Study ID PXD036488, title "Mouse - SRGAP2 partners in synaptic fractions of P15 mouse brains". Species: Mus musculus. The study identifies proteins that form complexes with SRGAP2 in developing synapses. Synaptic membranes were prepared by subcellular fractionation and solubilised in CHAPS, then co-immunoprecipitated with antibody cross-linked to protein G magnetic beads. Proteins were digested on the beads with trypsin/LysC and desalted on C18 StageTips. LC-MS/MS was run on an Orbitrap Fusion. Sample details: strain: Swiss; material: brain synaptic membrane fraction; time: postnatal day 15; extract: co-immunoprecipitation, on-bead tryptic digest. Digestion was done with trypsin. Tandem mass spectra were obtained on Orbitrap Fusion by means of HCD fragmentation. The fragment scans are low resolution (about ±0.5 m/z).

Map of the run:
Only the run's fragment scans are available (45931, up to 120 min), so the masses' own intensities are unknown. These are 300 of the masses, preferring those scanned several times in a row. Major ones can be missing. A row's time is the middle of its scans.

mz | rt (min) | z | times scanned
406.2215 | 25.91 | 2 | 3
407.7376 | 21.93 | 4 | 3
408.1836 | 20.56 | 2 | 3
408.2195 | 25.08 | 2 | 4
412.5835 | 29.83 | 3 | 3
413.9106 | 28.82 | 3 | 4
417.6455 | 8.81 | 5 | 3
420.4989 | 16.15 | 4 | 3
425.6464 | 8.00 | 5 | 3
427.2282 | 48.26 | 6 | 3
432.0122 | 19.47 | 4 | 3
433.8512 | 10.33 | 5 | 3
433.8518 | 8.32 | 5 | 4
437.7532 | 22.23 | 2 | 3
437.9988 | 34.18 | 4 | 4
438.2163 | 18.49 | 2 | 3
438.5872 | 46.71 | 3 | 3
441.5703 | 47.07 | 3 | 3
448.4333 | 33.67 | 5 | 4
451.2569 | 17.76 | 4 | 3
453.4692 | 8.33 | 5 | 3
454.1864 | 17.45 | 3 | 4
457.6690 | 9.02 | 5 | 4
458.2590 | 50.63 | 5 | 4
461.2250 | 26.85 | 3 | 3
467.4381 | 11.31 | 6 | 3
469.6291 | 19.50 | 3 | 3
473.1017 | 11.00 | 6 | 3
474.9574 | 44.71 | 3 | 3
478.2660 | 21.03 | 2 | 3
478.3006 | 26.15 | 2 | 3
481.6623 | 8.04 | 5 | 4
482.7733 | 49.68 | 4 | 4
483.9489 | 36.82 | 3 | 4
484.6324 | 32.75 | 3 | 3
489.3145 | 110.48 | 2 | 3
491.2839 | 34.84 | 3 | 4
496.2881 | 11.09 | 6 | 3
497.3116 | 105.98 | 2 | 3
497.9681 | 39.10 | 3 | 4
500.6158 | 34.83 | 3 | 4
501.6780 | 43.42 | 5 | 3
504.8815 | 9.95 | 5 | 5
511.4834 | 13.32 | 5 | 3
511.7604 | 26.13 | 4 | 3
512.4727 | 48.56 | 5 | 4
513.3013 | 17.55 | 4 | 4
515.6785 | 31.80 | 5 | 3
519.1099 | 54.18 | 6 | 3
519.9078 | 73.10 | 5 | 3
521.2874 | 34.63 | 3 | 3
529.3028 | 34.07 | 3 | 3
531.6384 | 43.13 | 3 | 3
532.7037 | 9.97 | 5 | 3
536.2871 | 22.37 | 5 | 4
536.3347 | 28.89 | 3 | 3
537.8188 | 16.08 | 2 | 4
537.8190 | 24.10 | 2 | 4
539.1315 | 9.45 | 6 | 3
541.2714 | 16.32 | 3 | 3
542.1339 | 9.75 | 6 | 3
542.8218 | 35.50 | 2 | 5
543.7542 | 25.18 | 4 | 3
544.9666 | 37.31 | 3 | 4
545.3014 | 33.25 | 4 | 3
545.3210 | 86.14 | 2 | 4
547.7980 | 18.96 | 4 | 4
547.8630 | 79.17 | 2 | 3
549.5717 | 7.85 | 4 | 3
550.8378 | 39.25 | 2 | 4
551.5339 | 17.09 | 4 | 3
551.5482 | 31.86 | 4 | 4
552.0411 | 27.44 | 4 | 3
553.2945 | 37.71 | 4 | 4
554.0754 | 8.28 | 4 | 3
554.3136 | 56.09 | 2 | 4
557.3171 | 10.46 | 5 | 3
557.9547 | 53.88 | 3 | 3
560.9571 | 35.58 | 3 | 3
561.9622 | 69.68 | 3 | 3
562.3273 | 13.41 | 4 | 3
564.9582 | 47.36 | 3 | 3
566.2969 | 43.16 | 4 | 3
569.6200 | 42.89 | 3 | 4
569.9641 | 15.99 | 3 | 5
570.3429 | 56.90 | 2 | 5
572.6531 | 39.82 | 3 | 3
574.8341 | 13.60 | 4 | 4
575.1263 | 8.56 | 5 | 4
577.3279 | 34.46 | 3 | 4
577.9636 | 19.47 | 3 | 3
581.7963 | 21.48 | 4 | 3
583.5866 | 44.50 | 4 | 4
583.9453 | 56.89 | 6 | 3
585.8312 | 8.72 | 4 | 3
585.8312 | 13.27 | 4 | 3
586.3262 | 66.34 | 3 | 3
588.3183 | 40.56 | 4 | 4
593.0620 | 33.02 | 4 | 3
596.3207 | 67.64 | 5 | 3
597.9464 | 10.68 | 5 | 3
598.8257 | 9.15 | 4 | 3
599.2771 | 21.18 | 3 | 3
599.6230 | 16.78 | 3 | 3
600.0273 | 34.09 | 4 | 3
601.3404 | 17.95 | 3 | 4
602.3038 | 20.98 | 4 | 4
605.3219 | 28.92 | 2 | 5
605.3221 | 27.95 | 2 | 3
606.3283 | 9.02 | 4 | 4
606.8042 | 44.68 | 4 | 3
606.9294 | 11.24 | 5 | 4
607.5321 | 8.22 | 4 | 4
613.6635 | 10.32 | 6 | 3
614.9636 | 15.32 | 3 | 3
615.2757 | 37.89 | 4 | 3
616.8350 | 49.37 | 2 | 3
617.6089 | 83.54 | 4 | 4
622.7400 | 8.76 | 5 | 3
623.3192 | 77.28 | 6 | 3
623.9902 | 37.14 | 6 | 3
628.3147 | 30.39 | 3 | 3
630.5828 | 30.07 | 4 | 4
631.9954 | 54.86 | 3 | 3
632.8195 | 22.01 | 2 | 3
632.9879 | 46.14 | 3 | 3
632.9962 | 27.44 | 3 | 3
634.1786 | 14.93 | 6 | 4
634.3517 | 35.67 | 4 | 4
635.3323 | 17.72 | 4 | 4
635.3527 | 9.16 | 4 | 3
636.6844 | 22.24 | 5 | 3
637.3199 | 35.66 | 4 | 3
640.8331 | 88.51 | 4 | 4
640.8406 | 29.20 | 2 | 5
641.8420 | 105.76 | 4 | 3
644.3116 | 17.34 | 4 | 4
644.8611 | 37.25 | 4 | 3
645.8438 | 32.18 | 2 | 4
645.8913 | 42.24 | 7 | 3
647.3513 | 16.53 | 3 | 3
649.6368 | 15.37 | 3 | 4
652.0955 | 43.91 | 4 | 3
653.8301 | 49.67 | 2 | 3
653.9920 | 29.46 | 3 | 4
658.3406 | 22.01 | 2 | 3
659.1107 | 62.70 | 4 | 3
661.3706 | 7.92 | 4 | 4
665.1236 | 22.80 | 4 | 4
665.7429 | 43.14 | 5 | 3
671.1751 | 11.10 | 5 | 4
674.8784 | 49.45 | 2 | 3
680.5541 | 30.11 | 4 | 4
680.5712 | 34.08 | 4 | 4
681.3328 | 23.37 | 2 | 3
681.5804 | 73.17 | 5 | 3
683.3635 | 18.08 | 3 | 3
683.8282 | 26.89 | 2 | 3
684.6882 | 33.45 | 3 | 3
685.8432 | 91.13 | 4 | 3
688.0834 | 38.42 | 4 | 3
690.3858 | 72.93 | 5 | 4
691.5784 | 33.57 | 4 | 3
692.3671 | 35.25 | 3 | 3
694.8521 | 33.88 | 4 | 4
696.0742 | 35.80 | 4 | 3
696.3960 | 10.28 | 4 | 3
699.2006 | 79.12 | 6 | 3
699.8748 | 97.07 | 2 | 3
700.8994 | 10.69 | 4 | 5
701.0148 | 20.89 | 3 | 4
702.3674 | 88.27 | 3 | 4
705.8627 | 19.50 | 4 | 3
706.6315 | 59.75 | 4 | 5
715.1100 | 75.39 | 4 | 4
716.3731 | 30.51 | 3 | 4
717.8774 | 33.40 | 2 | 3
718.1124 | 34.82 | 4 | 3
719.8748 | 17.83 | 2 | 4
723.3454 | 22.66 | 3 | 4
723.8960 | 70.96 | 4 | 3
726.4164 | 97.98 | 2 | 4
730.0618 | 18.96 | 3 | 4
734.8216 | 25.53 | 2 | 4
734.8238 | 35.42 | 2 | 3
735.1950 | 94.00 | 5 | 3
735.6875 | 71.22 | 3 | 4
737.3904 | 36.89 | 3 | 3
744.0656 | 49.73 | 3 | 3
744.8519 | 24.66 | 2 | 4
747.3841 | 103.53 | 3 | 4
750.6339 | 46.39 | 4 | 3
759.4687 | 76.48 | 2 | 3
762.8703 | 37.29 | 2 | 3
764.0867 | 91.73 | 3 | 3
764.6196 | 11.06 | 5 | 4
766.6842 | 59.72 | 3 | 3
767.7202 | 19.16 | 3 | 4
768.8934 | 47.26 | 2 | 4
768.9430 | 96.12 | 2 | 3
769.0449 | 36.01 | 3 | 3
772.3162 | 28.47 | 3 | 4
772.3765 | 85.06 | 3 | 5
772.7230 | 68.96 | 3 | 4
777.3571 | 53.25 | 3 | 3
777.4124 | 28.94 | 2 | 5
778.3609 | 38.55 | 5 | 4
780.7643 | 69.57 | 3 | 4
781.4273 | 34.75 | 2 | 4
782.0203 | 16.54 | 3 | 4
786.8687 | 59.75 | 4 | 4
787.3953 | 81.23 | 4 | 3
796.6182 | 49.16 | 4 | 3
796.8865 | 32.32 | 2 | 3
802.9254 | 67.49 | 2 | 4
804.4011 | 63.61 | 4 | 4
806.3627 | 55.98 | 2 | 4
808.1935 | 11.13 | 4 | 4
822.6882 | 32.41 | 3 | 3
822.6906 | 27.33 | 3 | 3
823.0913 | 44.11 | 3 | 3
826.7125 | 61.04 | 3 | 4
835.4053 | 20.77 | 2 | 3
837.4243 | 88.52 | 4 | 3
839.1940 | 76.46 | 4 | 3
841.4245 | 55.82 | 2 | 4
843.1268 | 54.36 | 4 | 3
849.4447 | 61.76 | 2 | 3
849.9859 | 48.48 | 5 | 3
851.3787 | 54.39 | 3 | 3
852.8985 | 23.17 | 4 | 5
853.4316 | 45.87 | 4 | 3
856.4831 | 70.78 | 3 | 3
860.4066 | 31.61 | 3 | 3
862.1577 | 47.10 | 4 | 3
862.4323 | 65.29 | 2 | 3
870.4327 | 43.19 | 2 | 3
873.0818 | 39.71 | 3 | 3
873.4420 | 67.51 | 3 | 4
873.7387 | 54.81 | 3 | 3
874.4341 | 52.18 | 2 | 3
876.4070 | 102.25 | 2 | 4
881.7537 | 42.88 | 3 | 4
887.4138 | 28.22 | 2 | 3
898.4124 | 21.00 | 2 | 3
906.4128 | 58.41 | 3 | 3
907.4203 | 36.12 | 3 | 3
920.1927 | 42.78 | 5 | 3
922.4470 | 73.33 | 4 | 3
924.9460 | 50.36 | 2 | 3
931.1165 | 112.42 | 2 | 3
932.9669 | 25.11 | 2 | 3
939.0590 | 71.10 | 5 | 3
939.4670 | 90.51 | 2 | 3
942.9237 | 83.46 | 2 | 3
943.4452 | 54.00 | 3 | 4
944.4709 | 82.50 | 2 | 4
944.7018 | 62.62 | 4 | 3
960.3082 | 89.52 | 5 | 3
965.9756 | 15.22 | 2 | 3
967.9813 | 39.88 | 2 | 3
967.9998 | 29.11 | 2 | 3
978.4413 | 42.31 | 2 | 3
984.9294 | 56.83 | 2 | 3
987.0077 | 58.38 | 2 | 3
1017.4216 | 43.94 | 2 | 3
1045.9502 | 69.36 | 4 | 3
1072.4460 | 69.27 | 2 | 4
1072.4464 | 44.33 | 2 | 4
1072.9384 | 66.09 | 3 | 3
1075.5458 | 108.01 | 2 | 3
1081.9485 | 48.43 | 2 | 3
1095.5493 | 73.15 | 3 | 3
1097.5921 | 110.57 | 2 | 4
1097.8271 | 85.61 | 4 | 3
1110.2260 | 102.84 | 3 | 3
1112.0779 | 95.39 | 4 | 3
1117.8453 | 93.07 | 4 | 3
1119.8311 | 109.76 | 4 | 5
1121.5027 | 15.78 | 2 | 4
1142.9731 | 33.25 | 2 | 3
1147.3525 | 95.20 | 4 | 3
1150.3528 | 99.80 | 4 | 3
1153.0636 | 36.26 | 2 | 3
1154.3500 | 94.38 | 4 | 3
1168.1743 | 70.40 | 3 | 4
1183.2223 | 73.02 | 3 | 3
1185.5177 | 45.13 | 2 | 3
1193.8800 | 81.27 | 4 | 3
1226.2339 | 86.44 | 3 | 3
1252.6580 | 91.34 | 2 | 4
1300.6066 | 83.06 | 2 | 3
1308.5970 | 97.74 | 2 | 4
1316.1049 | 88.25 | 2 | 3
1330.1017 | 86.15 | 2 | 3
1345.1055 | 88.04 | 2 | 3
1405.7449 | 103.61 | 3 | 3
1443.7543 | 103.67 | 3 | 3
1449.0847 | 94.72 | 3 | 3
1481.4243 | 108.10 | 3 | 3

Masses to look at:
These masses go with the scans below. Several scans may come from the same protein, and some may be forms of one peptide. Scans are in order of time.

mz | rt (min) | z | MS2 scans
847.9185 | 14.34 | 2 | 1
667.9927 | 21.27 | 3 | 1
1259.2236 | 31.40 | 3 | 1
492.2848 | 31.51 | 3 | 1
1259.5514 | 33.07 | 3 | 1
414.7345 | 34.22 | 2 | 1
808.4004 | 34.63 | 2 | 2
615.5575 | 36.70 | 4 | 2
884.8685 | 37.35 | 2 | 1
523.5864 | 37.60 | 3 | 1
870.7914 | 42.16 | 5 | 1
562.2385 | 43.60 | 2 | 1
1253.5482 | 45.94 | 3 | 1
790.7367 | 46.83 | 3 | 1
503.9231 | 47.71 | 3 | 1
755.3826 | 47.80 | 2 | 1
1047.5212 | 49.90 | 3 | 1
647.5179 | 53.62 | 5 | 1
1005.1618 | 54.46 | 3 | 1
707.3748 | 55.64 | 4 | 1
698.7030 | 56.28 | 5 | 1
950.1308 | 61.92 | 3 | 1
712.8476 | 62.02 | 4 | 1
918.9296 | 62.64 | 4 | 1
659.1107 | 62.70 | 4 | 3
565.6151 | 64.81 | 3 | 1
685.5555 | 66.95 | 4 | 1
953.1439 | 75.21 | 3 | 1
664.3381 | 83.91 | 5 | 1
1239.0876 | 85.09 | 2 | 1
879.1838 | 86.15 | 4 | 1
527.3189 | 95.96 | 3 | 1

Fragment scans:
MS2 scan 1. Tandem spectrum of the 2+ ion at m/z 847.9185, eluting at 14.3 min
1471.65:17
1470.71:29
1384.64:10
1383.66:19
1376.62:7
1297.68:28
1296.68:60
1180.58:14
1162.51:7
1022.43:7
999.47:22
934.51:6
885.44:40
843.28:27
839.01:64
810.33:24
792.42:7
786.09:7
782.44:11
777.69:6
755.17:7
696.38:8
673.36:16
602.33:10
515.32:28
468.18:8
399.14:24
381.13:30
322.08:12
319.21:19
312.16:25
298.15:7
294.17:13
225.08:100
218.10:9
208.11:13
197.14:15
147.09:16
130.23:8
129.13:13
Call: SHSSPSLNPDASPVTAK (99%)
From: PH and SEC7 domain-containing protein 3 (Psd3, Q2PFD7)
Matched peaks:
129.13 y_1-H2O+
147.09 y_1+
197.14 a_2+
218.10 y_2+
225.08 b_2+
294.17 b_3-H2O+
312.16 b_3+
319.21 y_3+
381.13 b_4-H2O+
399.14 b_4+
468.18 a_5+
515.32 y_5+
602.33 y_6+
673.36 y_7+
696.38 b_7+
782.44 a_8+
792.42 b_8-H2O+
810.33 b_8+
839.01 parent-H2O++
885.44 y_9+
999.47 y_10+
1022.43 b_10+
1162.51 b_12-H2O+
1180.58 b_12+
1296.68 y_13+
1297.68 y_13+ 13C
1376.62 b_14+
1383.66 y_14+
1384.64 y_14+ 13C
1470.71 y_15+
1471.65 y_15+ 13C

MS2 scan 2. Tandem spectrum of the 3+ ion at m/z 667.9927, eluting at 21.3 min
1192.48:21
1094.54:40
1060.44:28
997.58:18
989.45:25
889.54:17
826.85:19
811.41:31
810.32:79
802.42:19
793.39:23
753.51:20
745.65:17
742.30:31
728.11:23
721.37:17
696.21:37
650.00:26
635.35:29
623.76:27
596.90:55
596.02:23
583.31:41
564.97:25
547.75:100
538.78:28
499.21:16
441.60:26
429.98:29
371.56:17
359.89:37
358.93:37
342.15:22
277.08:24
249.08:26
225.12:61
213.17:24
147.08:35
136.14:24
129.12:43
Relative to scan 1, this peptide measures about 307.13 Da heavier. Recurring here: that scan's b_2+, b_7+, b_8+ and y_1+. Shifted by that mass: that scan's y_9+ to 1192.48 (y_11+ here).
Call: SHSSPSLNPDAS[Phospho]PVTAKVK (95%)
From: PH and SEC7 domain-containing protein 3 (Psd3, Q2PFD7)
Matched peaks:
129.12 y_1-H2O+
147.08 y_1+
225.12 b_2+
249.08 b_5++
441.60 y_9-H3PO4++ or y_13-H3PO4+++
499.21 y_10-H3PO4++
583.31 b_6+
596.90 y_11++
635.35 parent-H3PO4+++
696.21 b_7+
742.30 y_7+
793.39 b_8-NH3+ or y_15-H2O++
802.42 y_15++
810.32 b_8+
811.41 b_8+ 13C
889.54 y_17++
997.58 y_10-H3PO4+
1192.48 y_11+

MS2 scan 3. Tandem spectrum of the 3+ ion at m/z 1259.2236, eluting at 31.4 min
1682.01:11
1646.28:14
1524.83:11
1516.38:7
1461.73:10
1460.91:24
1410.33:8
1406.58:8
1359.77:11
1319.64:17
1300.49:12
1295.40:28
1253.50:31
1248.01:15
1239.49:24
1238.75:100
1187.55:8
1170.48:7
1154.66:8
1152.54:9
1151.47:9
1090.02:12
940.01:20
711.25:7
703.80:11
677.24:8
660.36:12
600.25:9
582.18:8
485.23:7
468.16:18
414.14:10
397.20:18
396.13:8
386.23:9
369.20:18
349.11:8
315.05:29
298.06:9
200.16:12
Call: QADVADQQTTELPAENGETENQSPASEEEKEAKSD (99%)
From: Non-histone chromosomal protein HMG-14 (Hmgn1, P18608)
Matched peaks:
200.16 b_2+
298.06 b_3-NH3+
315.05 b_3+
349.11 y_3+
386.23 a_4+
396.13 b_4-H2O+
397.20 b_4-NH3+
414.14 b_4+
468.16 b_5-NH3+ or y_8++
485.23 b_5+
582.18 b_6-H2O+
600.25 b_6+
660.36 y_12++ or y_6-NH3+
677.24 y_6+
703.80 y_13++
711.25 b_7-NH3+
940.01 y_17++
1090.02 y_20++
1151.47 y_10+
1170.48 b_11-NH3+
1187.55 b_11+
1238.75 y_23++
1253.50 parent-H2O+++
1295.40 y_24++
1300.49 b_12+
1319.64 y_12+
1359.77 y_25++
1406.58 y_13+
1410.33 y_26++
1460.91 y_27++
1524.83 y_28++
1646.28 y_30++
1682.01 y_31++

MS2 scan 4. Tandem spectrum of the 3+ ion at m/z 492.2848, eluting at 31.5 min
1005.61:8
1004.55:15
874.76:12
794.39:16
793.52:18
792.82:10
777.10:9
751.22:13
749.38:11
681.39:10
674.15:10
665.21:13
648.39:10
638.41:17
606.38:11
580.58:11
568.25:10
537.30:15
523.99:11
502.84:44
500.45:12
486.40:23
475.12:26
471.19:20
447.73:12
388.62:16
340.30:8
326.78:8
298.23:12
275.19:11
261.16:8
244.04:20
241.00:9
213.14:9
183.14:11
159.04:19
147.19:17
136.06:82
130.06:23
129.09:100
Call: KWGVPIEKIYNK (99%)
From: DNA topoisomerase 1 (Top1, Q04750)
Matched peaks:
129.09 y_1-H2O+
136.06 Y immonium
147.19 y_1+
159.04 W immonium
261.16 y_2+
471.19 b_4+
486.40 parent-H2O+++
502.84 y_8++
537.30 y_4+
568.25 b_5+
674.15 y_11++
681.39 b_6+
1004.55 y_8+
1005.61 y_8+ 13C

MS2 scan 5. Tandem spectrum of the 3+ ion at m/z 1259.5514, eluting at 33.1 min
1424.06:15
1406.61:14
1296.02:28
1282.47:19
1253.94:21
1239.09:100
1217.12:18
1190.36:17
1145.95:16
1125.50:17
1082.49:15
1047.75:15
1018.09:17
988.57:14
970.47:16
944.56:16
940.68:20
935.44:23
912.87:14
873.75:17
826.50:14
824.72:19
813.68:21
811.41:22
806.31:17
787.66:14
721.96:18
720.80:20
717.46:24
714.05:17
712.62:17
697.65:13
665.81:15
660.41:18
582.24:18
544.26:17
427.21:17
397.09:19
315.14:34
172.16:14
Against scan 3, this peptide measures about 0.98 Da heavier. Recurring here: that scan's b_3+, y_13+ and y_23++.
Call: QADVADQQTTELPAEN[Deamidated]GETENQSPASEEEKEAKSD (65%); QADVADQQTTELPAENGETEN[Deamidated]QSPASEEEKEAKSD (10%); QADVADQQTTELPAENGETENQ[Deamidated]SPASEEEKEAKSD (5%)
From: Non-histone chromosomal protein HMG-14 (Hmgn1, P18608), if the peptide is right
Matched peaks (best match):
172.16 a_2+
315.14 b_3+
397.09 b_4-NH3+
582.24 b_6-H2O+
660.41 y_12++ or y_6-NH3+
806.31 y_7+
826.50 y_23+++
935.44 y_8+
1145.95 y_21-H2O++
1190.36 y_22++
1217.12 y_34+++
1239.09 y_23++
1253.94 parent-H2O+++
1282.47 b_12-H2O+
1296.02 y_24++
1406.61 y_13+

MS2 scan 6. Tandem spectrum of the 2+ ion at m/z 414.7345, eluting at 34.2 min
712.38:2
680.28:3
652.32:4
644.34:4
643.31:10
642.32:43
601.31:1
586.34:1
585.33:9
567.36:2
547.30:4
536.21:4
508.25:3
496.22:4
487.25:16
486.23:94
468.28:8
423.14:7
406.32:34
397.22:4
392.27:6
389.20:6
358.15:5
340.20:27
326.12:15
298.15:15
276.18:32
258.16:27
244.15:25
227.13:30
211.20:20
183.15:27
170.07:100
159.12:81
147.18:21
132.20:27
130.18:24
Call: WGVPIEK (99%)
From: DNA topoisomerase 1 (Top1, Q04750)
Matched peaks:
147.18 y_1+
244.15 b_2+
258.16 y_2-H2O+
276.18 y_2+
326.12 b_3-NH3+
389.20 y_3+
423.14 b_4-NH3+
468.28 y_4-H2O+
486.23 y_4+
487.25 y_4+ 13C
567.36 y_5-H2O+
585.33 y_5+
586.34 y_5+ 13C
642.32 y_6+
643.31 y_6+ 13C

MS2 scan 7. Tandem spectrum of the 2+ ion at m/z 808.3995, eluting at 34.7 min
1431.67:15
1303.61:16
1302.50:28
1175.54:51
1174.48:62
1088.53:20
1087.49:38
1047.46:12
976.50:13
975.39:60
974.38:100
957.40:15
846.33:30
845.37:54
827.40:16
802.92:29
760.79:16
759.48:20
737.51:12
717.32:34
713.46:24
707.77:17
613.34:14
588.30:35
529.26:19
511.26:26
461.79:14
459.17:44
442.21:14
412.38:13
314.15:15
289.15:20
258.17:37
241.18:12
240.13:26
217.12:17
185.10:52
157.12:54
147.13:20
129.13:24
Call: AIEQSIEQEEGLNR (99%)
From: Syntaxin-1B (Stx1b, P61264)
Matched peaks:
157.12 a_2+
185.10 b_2+
289.15 y_2+
314.15 b_3+
442.21 b_4+
459.17 y_4+
511.26 b_5-H2O+
529.26 b_5+
588.30 y_5+
717.32 y_6+
827.40 y_7-H2O+
845.37 y_7+
846.33 y_7+ 13C
957.40 y_8-NH3+
974.38 y_8+
975.39 y_8+ 13C
1087.49 y_9+
1088.53 y_9+ 13C
1174.48 y_10+
1175.54 y_10+ 13C
1302.50 y_11+
1303.61 y_11+ 13C
1431.67 y_12+

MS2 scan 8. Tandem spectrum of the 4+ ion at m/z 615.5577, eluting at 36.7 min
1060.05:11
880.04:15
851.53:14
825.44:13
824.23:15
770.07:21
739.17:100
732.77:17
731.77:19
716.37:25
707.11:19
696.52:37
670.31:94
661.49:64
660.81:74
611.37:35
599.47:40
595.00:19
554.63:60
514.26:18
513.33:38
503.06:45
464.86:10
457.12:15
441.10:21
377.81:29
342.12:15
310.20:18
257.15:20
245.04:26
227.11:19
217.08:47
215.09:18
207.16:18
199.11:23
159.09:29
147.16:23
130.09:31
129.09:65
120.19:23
Call: DEPEDDGYFAPPKEDIKPLKR (99%)
From: DNA topoisomerase 1 (Top1, Q04750)
Matched peaks:
120.19 F immonium
217.08 a_2+
227.11 b_2-H2O+
245.04 b_2+
257.15 y_4++
342.12 b_3+
377.81 y_6++
441.10 y_11+++
464.86 y_12+++
513.33 y_4+
611.37 parent-H2O++++
660.81 y_11++
696.52 y_12++
731.77 b_13++
739.17 y_19+++
770.07 y_13++
851.53 y_14++ or y_7-H2O+
880.04 y_15++

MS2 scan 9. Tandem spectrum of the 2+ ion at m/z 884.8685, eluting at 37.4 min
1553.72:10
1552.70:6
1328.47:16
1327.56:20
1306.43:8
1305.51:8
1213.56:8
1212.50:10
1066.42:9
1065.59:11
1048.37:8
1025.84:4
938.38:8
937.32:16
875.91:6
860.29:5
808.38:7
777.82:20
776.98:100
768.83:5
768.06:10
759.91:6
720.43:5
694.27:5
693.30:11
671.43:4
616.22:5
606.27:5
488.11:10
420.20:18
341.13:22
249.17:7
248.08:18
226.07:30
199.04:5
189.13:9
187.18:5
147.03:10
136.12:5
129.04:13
Call: SEPQDFQEDSWGDTK (99%)
From: Microtubule-associated protein 1A (Map1a, Q9QYR6)
Matched peaks:
129.04 y_1-H2O+
147.03 y_1+
189.13 a_2+
199.04 b_2-H2O+
248.08 y_2+
420.20 y_4+
606.27 y_5+
693.30 y_6+
694.27 y_6+ 13C
768.06 y_13-H2O++
776.98 y_13++
808.38 y_7+
875.91 parent-H2O++
937.32 y_8+
938.38 y_8+ 13C
1065.59 y_9+
1066.42 y_9+ 13C
1212.50 y_10+
1213.56 y_10+ 13C
1327.56 y_11+
1328.47 y_11+ 13C
1552.70 y_13+

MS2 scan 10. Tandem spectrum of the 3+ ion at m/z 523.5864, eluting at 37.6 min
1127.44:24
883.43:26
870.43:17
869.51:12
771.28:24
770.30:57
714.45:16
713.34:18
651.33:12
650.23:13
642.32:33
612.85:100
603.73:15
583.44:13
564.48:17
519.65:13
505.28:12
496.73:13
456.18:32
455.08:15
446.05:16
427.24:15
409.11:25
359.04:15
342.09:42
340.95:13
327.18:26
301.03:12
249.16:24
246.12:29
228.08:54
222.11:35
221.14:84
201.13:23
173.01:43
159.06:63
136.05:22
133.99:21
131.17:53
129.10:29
Call: SASVPDELGAWGHSR (99%)
From: EEIG family member 2 (Eeig2, Q8BQS4)
Matched peaks:
131.17 a_2+
228.08 b_3-H2O+
246.12 b_3+
327.18 b_4-H2O+
409.11 y_11+++
456.18 y_4+
564.48 y_10++
603.73 y_11-H2O++
612.85 y_11++
642.32 y_5+
713.34 y_6+
770.30 y_7+
771.28 y_7+ 13C
883.43 y_8+
1127.44 y_10+

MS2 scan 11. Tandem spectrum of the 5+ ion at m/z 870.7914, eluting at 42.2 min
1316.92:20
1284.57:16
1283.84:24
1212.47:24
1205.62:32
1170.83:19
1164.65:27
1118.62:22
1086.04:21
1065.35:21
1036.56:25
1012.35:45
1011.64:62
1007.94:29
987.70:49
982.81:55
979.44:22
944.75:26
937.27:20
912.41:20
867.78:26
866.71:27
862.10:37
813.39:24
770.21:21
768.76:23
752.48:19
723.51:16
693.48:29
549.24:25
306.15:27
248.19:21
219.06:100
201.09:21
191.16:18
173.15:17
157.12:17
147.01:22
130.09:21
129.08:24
Call: M[Oxidation]ASPPPSGPPSAAHTPFHQSPVEEKSEPQDFQEDSWGDTK isolated at M+1 (40%); M[Oxidation]ASPPPSGPPSAAHTPFHQ[Deamidated]SPVEEKSEPQDFQEDSWGDTK (25%); M[Oxidation]ASPPPSGPPSAAHTPFHQSPVEEKSEPQ[Deamidated]DFQEDSWGDTK (15%)
From: Microtubule-associated protein 1A (Map1a, Q9QYR6), if the peptide is right
Matched peaks (best match):
129.08 y_1-H2O+
147.01 y_1+
191.16 a_2+
201.09 b_2-H2O+
219.06 b_2+
248.19 y_2+
306.15 b_3+
813.39 y_21+++
937.27 y_8+
1065.35 y_9+
1164.65 b_13+
1212.47 y_10+
1283.84 y_22++

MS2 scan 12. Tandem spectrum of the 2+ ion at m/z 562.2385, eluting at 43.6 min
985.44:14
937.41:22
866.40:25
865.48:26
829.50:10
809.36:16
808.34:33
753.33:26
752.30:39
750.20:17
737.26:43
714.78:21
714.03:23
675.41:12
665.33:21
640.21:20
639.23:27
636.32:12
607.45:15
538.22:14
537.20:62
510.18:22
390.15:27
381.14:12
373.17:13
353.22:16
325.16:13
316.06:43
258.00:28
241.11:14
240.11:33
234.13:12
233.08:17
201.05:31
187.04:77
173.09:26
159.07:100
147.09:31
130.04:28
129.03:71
Call: no peptide assigned

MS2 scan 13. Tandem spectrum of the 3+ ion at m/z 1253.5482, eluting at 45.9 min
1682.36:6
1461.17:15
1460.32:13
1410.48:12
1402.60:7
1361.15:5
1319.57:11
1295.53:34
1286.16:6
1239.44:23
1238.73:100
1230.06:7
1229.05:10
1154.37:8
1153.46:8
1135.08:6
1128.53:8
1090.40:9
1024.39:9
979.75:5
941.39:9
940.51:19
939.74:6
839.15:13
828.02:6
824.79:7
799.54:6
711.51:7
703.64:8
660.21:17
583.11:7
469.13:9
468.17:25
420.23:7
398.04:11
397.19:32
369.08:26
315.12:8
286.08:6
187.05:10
Compared with scan 3, the neutral mass is about 17.03 Da lighter. Shared peaks include scan 3's y_12+, y_13++, y_20++, y_23++ and y_26++. Shifted by that mass: that scan's b_4+ to 397.19, b_5+ to 468.17, b_6+ to 583.11.
Call: [Gln->pyro-Glu]-QADVADQQTTELPAENGETENQSPASEEEKEAKSD (90%)
From: Non-histone chromosomal protein HMG-14 (Hmgn1, P18608)
Matched peaks:
369.08 a_4+
397.19 b_4+
398.04 b_4+ 13C
420.23 y_4+
468.17 b_5+
469.13 b_5+ 13C
583.11 b_6+
660.21 y_6-NH3+ or y_12++
703.64 y_13++
824.79 y_15++
1090.40 y_20++
1153.46 b_11-NH3+
1154.37 y_21++
1238.73 y_23++
1286.16 y_24-H2O++
1295.53 y_24++ or b_25-H2O++
1319.57 y_12+
1410.48 y_26++

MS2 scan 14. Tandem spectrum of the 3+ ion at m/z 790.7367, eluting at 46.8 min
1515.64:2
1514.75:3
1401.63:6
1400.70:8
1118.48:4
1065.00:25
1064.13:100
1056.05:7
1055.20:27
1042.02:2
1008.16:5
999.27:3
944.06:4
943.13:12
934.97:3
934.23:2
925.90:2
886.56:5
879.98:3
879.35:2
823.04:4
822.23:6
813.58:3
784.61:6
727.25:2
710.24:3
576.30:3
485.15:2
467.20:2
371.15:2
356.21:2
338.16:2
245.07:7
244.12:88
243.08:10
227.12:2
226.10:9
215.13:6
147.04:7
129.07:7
Call: ELLEQNPGKFEELERAAGDPK (90%)
From: TBC1 domain family member 10B (Tbc1d10b, Q8BHL3)
Matched peaks:
129.07 y_1-H2O+
147.04 y_1+
215.13 a_2+
226.10 y_2-H2O+
243.08 b_2+
244.12 y_2+
338.16 b_3-H2O+
356.21 b_3+
467.20 b_4-H2O+
485.15 b_4+
727.25 b_6+
813.58 y_15-H2O++
1008.16 y_18++
1055.20 b_19-H2O++
1064.13 b_19++

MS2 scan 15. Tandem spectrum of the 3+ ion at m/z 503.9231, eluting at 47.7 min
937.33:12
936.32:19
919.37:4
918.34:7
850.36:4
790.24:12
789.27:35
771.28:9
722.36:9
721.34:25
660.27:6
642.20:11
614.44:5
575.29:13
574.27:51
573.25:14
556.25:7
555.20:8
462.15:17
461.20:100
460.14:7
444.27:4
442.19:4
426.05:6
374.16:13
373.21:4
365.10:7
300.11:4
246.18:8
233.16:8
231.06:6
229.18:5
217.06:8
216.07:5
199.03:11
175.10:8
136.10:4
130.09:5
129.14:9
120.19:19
Call: KEDSISEFLSQAR (99%)
From: G patch domain-containing protein 1 (Gpatch1, Q9DBM1)
Matched peaks:
120.19 F immonium
175.10 y_1+
246.18 y_2+
373.21 b_3+
374.16 y_3+
442.19 b_4-H2O+
444.27 y_4-NH3+
461.20 y_4+
462.15 y_4+ 13C
555.20 b_5-H2O+
573.25 b_5+
574.27 y_5+
575.29 y_5+ 13C
642.20 b_6-H2O+
660.27 b_6+
721.34 y_6+
722.36 y_6+ 13C
771.28 b_7-H2O+
789.27 b_7+
790.24 b_7+ 13C
850.36 y_7+
918.34 b_8-H2O+
919.37 b_8-H2O+ 13C
936.32 b_8+

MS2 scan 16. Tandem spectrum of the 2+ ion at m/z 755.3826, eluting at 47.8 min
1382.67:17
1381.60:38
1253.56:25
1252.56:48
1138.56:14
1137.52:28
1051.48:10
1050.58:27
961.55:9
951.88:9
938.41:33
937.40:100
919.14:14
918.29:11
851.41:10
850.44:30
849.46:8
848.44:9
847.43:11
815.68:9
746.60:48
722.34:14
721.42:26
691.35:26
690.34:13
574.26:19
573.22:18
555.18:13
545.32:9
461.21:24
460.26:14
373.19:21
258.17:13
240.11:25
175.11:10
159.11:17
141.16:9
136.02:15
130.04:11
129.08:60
The same neutral mass as scan 15, at another charge and at about the same time. Shared peaks include that scan's b_3+, b_5+, y_1+, y_4+, y_5+, y_6+ and y_7+.
Call: KEDSISEFLSQAR (99%)
From: G patch domain-containing protein 1 (Gpatch1, Q9DBM1)
Matched peaks:
175.11 y_1+
240.11 b_2-H2O+
258.17 b_2+
373.19 b_3+
460.26 b_4+
461.21 y_4+
545.32 a_5+
555.18 b_5-H2O+
573.22 b_5+
574.26 y_5+
691.35 y_12++
721.42 y_6+
722.34 y_6+ 13C
746.60 parent-H2O++
850.44 y_7+
851.41 y_7+ 13C
918.29 b_8-H2O+
937.40 y_8+
938.41 y_8+ 13C
1050.58 y_9+
1051.48 y_9+ 13C
1137.52 y_10+
1138.56 y_10+ 13C
1252.56 y_11+
1253.56 y_11+ 13C
1381.60 y_12+
1382.67 y_12+ 13C

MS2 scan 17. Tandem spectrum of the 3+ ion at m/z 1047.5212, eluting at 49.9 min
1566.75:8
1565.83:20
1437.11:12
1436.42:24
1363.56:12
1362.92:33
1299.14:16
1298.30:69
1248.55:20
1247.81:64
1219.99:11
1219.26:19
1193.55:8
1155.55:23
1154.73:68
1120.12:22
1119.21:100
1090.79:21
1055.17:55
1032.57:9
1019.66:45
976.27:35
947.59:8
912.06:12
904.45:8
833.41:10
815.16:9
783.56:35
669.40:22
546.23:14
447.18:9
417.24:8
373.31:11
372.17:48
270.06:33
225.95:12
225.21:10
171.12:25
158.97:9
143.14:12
Call: AVVFETGEAGAASGAGSLPGEVRTQEPAEPQK (99%)
From: Microtubule-associated protein 1A (Map1a, Q9QYR6)
Matched peaks:
143.14 a_2+
171.12 b_2+
270.06 b_3+
372.17 y_3+
373.31 y_3+ 13C
417.24 b_4+
546.23 b_5+
669.40 y_6+
783.56 y_14++
833.41 b_8+
904.45 b_9+
912.06 y_17++
947.59 y_18++
976.27 y_19++
1019.66 y_20++
1032.57 b_11+
1055.17 y_21++
1090.79 y_22++
1119.21 y_23++
1154.73 y_24++
1219.26 y_25++
1247.81 y_26++
1298.30 y_27++
1362.92 y_28++
1436.42 y_29++
1565.83 y_14+
1566.75 y_14+ 13C

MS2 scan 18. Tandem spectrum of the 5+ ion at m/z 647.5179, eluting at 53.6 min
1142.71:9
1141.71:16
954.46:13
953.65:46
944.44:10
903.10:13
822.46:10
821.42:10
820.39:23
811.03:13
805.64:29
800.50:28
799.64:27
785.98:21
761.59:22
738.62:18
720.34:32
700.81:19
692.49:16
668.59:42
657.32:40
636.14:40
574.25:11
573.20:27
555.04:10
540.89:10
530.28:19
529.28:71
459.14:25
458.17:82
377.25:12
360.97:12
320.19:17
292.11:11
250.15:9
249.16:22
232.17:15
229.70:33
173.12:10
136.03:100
Call: RDTSLFPFEKEGPHYTPPISNYQAPEGR (99%)
From: Large ribosomal subunit protein mL40 (Mrpl40, Q9Z2Q5)
Matched peaks:
136.03 Y immonium
229.70 y_4++
232.17 y_2+
360.97 b_6++
458.17 y_4+
459.14 y_4+ 13C
529.28 y_5+
530.28 y_5+ 13C
573.20 b_5+
574.25 b_5+ 13C
636.14 b_16+++
657.32 y_6+
668.59 b_17+++
700.81 b_18+++
720.34 b_6+
738.62 b_19+++
805.64 b_21+++
820.39 y_7+
903.10 b_15++
944.44 b_16-H2O++
953.65 b_16++
1141.71 b_20-H2O++

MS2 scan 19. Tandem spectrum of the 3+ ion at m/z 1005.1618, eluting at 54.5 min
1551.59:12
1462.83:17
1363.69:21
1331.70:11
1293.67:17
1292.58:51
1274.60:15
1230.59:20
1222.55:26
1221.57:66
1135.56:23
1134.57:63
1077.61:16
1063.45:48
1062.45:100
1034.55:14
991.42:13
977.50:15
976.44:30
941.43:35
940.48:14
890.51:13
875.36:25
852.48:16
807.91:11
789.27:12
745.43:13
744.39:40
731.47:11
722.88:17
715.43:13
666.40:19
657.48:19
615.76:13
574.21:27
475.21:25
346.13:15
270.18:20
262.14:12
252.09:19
Call: NFSVGRQTTAPATMSTAASGTTMGLVEQAK (99%)
From: Calcium/calmodulin-dependent protein kinase type II subunit beta (Camk2b, P28652)
Matched peaks:
262.14 b_2+
346.13 y_3+
475.21 y_4+
574.21 y_5+
615.76 b_12++
666.40 b_13++
744.39 y_7+
745.43 y_7+ 13C
789.27 b_7+
852.48 b_17-H2O++
875.36 y_8+
890.51 b_8+
940.48 b_19++
976.44 y_9+
977.50 y_9+ 13C
991.42 b_9+
1034.55 a_10+
1062.45 b_10+ or y_22++
1077.61 y_10+
1134.57 y_11+
1221.57 y_12+
1222.55 y_12+ 13C
1230.59 b_12+
1274.60 y_13-H2O+ or y_26-H2O++
1292.58 y_13+
1293.67 y_13+ 13C
1331.70 b_13+
1363.69 y_14+
1551.59 y_16+

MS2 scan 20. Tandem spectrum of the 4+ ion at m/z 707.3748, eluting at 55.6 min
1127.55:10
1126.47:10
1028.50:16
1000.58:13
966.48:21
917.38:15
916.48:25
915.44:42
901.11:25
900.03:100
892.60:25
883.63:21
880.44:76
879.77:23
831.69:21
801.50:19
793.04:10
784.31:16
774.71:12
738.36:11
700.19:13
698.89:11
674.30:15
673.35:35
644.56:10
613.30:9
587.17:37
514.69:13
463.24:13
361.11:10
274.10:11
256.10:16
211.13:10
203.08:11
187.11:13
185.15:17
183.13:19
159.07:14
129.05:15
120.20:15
Call: REILTSTNIPPDHQYIFQPISASAK (90%)
From: Intermembrane lipid transfer protein VPS13C (Vps13c, Q8BX70)
Matched peaks:
129.05 a_1+ or y_1-H2O+
463.24 y_5+
514.69 b_9++
613.30 b_5+
673.35 y_7+
674.30 y_7+ 13C
738.36 b_13++
784.31 b_7-NH3+ or y_8-NH3+
793.04 b_14-H2O++
801.50 y_8+ or b_7+
883.63 b_15++
900.03 y_16++
915.44 b_8+
916.48 b_8+ 13C
1000.58 a_9+
1028.50 b_9+
1126.47 b_19++

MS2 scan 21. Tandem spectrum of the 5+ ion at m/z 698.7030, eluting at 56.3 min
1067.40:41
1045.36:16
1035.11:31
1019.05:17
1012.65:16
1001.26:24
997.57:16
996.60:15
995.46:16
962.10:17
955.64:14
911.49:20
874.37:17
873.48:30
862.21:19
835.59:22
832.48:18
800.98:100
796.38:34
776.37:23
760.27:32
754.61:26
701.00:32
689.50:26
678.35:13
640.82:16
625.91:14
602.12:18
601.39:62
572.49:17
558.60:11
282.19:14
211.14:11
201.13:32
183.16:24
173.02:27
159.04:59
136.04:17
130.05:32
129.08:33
Call: no confident match

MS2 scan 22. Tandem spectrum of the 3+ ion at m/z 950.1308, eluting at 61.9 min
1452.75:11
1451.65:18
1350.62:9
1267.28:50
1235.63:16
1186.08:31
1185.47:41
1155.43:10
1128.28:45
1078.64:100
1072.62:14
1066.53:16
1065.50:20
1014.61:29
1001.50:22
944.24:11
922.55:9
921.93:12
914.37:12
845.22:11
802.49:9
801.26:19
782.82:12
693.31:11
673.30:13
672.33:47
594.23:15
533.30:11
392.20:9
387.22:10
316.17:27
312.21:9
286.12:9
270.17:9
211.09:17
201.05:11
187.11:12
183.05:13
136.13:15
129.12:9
Call: SDIYDVGAGQHLELDYASLEPSRQGK (99%)
From: Intermembrane lipid transfer protein VPS13C (Vps13c, Q8BX70)
Matched peaks:
129.12 y_1-H2O+
136.13 Y immonium
187.11 y_2-NH3+
316.17 b_3+
594.23 b_5+
672.33 y_6+
673.30 y_6+ 13C
693.31 b_6+ or b_13++
801.26 y_7+
914.37 y_8+
921.93 y_16++
944.24 parent-H2O+++
1001.50 y_9+
1014.61 y_18++
1072.62 y_10+
1078.64 y_20++
1128.28 y_21++
1185.47 y_22++
1235.63 y_11+
1267.28 y_23++
1350.62 y_12+

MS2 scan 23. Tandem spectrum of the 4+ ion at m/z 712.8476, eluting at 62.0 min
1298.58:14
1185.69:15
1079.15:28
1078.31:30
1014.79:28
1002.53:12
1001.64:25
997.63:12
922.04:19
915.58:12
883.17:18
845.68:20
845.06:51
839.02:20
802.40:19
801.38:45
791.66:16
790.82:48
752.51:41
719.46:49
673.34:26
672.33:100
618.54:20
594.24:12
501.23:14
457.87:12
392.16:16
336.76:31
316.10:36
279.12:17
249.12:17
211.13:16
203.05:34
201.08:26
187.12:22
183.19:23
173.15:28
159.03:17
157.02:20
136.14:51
Same neutral mass as scan 22, at another charge and at about the same time. Shared peaks include that scan's b_5+, y_6+, y_7+, y_9+, y_16++, y_18++, y_20++ and y_22++.
Call: SDIYDVGAGQHLELDYASLEPSRQGK (90%)
From: Intermembrane lipid transfer protein VPS13C (Vps13c, Q8BX70)
Matched peaks:
136.14 Y immonium
187.12 y_2-NH3+
203.05 b_2+
316.10 b_3+
336.76 y_6++
457.87 y_8++
501.23 y_9++
594.24 b_5+
618.54 y_11++
672.33 y_6+
673.34 y_6+ 13C
719.46 y_20+++
752.51 y_21+++
790.82 y_22+++
801.38 y_7+
802.40 y_7+ 13C
845.06 y_23+++
922.04 y_16++
1001.64 y_9+
1002.53 y_9+ 13C
1014.79 y_18++
1078.31 y_20++
1185.69 y_22++

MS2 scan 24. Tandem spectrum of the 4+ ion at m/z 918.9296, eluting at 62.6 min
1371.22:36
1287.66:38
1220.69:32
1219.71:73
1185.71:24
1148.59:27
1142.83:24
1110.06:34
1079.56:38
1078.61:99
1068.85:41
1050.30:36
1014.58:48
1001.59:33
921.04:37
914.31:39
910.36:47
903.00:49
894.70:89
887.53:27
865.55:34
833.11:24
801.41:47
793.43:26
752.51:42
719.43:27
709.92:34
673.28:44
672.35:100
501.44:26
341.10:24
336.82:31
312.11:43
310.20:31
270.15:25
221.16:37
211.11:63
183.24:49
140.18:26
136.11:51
Call: VM[Oxidation]GS[Phospho]PEKSDIYDVGAGQHLELDYASLEPSRQGK (40%); VM[Oxidation]GSPEKSDIY[Phospho]DVGAGQHLELDYASLEPSRQGK (25%); VM[Oxidation]GSPEKS[Phospho]DIYDVGAGQHLELDYASLEPSRQGK (15%)
From: Intermembrane lipid transfer protein VPS13C (Vps13c, Q8BX70), if the peptide is right
Matched peaks (best match):
136.11 Y immonium
336.82 y_6++
501.44 y_9++
672.35 y_6+
673.28 y_6+ 13C
709.92 b_12++
719.43 y_20+++
752.51 y_21+++
801.41 y_7+
894.70 parent-H3PO4++++
914.31 y_8+
1001.59 y_9+
1014.58 y_18++
1050.30 y_19++
1078.61 y_20++
1142.83 y_31+++
1185.71 y_22++
1219.71 b_22++
1287.66 b_24-H3PO4++
1371.22 b_25-H2O++

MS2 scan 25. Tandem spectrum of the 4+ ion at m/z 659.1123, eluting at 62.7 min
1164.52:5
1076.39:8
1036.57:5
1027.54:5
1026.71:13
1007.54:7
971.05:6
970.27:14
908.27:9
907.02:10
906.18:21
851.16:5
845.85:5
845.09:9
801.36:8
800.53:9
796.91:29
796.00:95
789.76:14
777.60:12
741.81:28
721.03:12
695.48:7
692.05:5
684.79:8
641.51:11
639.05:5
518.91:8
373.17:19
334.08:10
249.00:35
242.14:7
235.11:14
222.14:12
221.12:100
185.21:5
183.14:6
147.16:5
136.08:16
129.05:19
Call: TFYAVLKGTVLYLQKDEYKPEK (99%)
From: PH and SEC7 domain-containing protein 3 (Psd3, Q2PFD7)
Matched peaks:
129.05 y_1-H2O+
136.08 Y immonium
147.16 y_1+
221.12 a_2+
249.00 b_2+
373.17 y_3+
518.91 y_8++ or y_12+++
684.79 y_17+++
695.48 b_6+
721.03 y_11++
777.60 y_12++
796.00 y_20+++
845.09 y_21+++
906.18 y_15++
970.27 y_16++
1026.71 y_17++
1036.57 y_8+
1076.39 y_18++
1164.52 y_9+

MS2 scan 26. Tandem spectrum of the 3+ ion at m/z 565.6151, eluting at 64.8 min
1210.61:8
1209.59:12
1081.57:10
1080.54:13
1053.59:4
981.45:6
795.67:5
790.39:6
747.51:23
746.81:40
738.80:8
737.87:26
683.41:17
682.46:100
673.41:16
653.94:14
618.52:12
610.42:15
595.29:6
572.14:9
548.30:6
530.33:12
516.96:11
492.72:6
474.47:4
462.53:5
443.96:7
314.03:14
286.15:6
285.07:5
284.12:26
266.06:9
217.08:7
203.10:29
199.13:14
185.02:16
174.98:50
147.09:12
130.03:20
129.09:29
Call: DSEGSWFRSLFVHK (99%)
From: Protein NipSnap homolog 1 (Nipsnap1, O55125)
Matched peaks:
129.09 y_1-H2O+
147.09 y_1+
174.98 a_2+
185.02 b_2-H2O+
203.10 b_2+
266.06 y_2-H2O+ or y_4++
284.12 y_2+
314.03 b_3-H2O+
443.96 y_7++
474.47 b_8-H2O++
516.96 b_13+++ or y_8++
530.33 y_4+
610.42 y_9++
653.94 y_10++
673.41 y_11-H2O++
682.46 y_11++
737.87 y_12-H2O++
746.81 y_12++
790.39 y_13++

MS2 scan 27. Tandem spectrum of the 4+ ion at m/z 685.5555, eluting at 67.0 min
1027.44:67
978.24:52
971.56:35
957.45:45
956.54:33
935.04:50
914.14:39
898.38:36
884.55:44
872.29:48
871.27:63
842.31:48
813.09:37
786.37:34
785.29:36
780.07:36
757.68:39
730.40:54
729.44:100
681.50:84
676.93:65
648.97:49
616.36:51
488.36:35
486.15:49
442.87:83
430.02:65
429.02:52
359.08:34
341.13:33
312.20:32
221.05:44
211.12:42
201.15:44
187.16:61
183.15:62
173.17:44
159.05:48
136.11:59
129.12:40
Call: unassigned

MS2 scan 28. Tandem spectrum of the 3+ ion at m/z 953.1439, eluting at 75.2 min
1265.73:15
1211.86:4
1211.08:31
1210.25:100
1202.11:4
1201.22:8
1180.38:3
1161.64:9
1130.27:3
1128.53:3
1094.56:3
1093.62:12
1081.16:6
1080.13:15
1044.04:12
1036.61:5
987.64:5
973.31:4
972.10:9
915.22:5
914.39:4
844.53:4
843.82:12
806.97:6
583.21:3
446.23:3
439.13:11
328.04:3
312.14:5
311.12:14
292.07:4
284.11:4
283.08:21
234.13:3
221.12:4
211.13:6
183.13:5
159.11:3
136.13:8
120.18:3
Call: FYQPYSEDTQQQIIRETFHLVSK (90%)
From: AP-3 complex subunit sigma-1 (Ap3s1, Q9DCR2)
Matched peaks:
136.13 Y immonium
234.13 y_2+
283.08 a_2+
292.07 y_5++
311.12 b_2+
439.13 b_3+
446.23 y_4+
583.21 y_5+
843.82 y_21-H2O+++
914.39 y_15++
915.22 b_7+
972.10 y_16++
1036.61 y_17++
1080.13 y_18++
1161.64 y_19++
1201.22 y_20-H2O++
1210.25 y_20++

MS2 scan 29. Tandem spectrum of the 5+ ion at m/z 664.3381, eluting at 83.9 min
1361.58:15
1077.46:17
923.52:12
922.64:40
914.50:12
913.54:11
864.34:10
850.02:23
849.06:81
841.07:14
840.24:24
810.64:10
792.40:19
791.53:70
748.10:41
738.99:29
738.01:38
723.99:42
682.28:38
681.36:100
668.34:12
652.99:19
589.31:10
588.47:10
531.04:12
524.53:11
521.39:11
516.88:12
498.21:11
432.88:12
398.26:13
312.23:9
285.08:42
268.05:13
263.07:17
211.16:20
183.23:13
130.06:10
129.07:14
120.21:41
Call: FHLDLTHPVEDGIFDSGNFEQFLREKVK (90%)
From: Ribosomal protein eL22-like 1 (Rpl22l1, Q9D7S7)
Matched peaks:
120.21 F immonium
129.07 y_1-H2O+
285.08 b_2+
398.26 b_3+
432.88 b_7++
524.53 y_8++
531.04 b_9++
652.99 b_11++ or y_16+++
681.36 b_12++
738.01 b_13++
748.10 y_12++
791.53 y_13++
849.06 y_14++
864.34 b_7+
913.54 y_15-H2O++
922.64 y_15++
1361.58 b_12+

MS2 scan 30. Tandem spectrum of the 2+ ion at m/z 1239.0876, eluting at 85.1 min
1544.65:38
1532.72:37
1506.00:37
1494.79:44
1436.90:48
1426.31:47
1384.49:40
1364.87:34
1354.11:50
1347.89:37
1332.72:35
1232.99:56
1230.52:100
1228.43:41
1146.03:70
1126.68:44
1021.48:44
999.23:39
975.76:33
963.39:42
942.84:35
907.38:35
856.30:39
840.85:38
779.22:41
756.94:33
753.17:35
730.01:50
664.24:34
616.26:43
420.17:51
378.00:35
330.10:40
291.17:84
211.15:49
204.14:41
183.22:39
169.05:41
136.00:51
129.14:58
Call: [Gln->pyro-Glu]-QLEITGRTTTNEELEDMLESGK (90%)
From: Syntaxin-1B (Stx1b, P61264)
Matched peaks:
129.14 y_1-H2O+
204.14 y_2+
291.17 y_3+
420.17 y_4+
664.24 y_6+
779.22 y_7+
907.38 b_16++
1021.48 y_9+
1494.79 y_13+

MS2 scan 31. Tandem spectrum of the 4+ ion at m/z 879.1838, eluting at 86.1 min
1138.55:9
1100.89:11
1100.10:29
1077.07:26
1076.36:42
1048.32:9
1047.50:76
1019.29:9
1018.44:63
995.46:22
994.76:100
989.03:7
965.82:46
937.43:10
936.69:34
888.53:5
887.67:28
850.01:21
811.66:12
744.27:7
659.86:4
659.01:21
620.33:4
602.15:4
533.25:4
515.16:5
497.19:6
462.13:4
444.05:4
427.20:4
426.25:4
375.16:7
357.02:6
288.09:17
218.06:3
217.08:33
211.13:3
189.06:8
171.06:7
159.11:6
Call: TDASSASSFLDSDELERTGIDLGTTGRLQLMAR (99%)
From: RNA-binding protein 39 (Rbm39, Q8VH51)
Matched peaks:
217.08 b_2+
288.09 b_3+
375.16 b_4+
462.13 b_5+
515.16 b_6-H2O+
533.25 b_6+
620.33 b_7+
659.01 y_12++
744.27 y_20+++
811.66 y_22+++
850.01 y_23+++
887.67 y_7+ or y_24+++
936.69 y_25+++
965.82 y_26+++
994.76 y_18++ or y_27+++
1018.44 y_28+++
1047.50 y_29+++
1076.36 y_30+++
1138.55 y_32+++

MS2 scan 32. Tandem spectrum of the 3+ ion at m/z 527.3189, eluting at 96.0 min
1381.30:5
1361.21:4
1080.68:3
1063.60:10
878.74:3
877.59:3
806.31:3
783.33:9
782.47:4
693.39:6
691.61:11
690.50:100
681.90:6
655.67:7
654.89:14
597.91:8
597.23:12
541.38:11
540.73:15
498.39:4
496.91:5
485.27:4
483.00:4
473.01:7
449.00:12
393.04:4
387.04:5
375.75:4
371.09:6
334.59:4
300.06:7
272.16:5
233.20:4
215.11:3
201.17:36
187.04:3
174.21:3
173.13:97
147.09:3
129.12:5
Call: GAAGASRLLERLLPR (99%)
From: Glycine dehydrogenase (decarboxylating), mitochondrial (Gldc, Q91W43)
Matched peaks:
129.12 b_2+
272.16 y_2+
449.00 y_7++
498.39 y_4+
654.89 b_13++
690.50 y_12++
783.33 y_6+

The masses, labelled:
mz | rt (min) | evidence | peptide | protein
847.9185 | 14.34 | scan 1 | SHSSPSLNPDASPVTAK | Psd3
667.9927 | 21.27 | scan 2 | SHSSPSLNPDAS[Phospho]PVTAKVK | Psd3
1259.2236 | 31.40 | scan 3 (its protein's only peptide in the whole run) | QADVADQQTTELPAENGETENQSPASEEEKEAKSD | Hmgn1 (rests on one peptide)
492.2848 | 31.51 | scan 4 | KWGVPIEKIYNK | Top1
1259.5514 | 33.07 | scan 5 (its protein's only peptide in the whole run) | QADVADQQTTELPAEN[Deamidated]GETENQSPASEEEKEAKSD (uncertain) | Hmgn1, if the peptide is right (rests on one peptide)
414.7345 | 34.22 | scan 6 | WGVPIEK | Top1
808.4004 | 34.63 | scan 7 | AIEQSIEQEEGLNR | Stx1b
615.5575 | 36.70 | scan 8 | DEPEDDGYFAPPKEDIKPLKR | Top1
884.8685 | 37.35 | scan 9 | SEPQDFQEDSWGDTK | Map1a
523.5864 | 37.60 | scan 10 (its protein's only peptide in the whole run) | SASVPDELGAWGHSR | Eeig2 (rests on one peptide)
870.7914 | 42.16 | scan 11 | M[Oxidation]ASPPPSGPPSAAHTPFHQSPVEEKSEPQDFQEDSWGDTK isolated at M+1 (only a guess) | Map1a, if the peptide is right
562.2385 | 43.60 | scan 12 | unknown | -
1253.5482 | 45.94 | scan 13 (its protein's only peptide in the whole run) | [Gln->pyro-Glu]-QADVADQQTTELPAENGETENQSPASEEEKEAKSD | Hmgn1 (rests on one peptide)
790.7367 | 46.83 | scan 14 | ELLEQNPGKFEELERAAGDPK | Tbc1d10b
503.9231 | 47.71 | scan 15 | KEDSISEFLSQAR | Gpatch1
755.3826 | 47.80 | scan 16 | KEDSISEFLSQAR | Gpatch1
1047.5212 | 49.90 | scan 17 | AVVFETGEAGAASGAGSLPGEVRTQEPAEPQK | Map1a
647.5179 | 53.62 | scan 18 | RDTSLFPFEKEGPHYTPPISNYQAPEGR | Mrpl40
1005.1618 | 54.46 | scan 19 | NFSVGRQTTAPATMSTAASGTTMGLVEQAK | Camk2b
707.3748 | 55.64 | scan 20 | REILTSTNIPPDHQYIFQPISASAK | Vps13c
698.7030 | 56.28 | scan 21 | unknown | -
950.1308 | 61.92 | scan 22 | SDIYDVGAGQHLELDYASLEPSRQGK | Vps13c
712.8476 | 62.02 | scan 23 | SDIYDVGAGQHLELDYASLEPSRQGK | Vps13c
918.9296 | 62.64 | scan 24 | VM[Oxidation]GS[Phospho]PEKSDIYDVGAGQHLELDYASLEPSRQGK (only a guess) | Vps13c, if the peptide is right
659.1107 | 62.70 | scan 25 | TFYAVLKGTVLYLQKDEYKPEK | Psd3
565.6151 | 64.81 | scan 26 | DSEGSWFRSLFVHK | Nipsnap1
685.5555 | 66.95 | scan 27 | unknown | -
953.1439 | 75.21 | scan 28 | FYQPYSEDTQQQIIRETFHLVSK | Ap3s1
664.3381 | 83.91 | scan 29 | FHLDLTHPVEDGIFDSGNFEQFLREKVK | Rpl22l1
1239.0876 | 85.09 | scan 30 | [Gln->pyro-Glu]-QLEITGRTTTNEELEDMLESGK | Stx1b
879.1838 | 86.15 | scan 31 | TDASSASSFLDSDELERTGIDLGTTGRLQLMAR | Rbm39
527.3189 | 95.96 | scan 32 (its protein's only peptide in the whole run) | GAAGASRLLERLLPR | Gldc (rests on one peptide)

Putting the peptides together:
- Scans 1, 2 and 25: 3 peptides of PH and SEC7 domain-containing protein 3 (Psd3, Q2PFD7). These scans cover residues 803-824 and 998-1016 of its 1037 residues.
- Scans 4, 6 and 8: 3 peptides of DNA topoisomerase 1 (Top1, Q04750). These scans cover residues 120-140 and 737-748 of its 767 residues.
- Scans 7 and 30: 2 peptides of Syntaxin-1B (Stx1b, P61264). These scans cover residues 94-107 and 151-172 of its 288 residues.
- Scans 9 and 17: 2 peptides of Microtubule-associated protein 1A (Map1a, Q9QYR6). These scans cover residues 1014-1028 and 1090-1121 of its 2776 residues. Scan 11 may belong here too.
- Scans 20, 22 and 23: 2 peptides of Intermembrane lipid transfer protein VPS13C (Vps13c, Q8BX70). These scans cover residues 280-304 and 2446-2471 of its 3748 residues. Scan 24 may belong here too.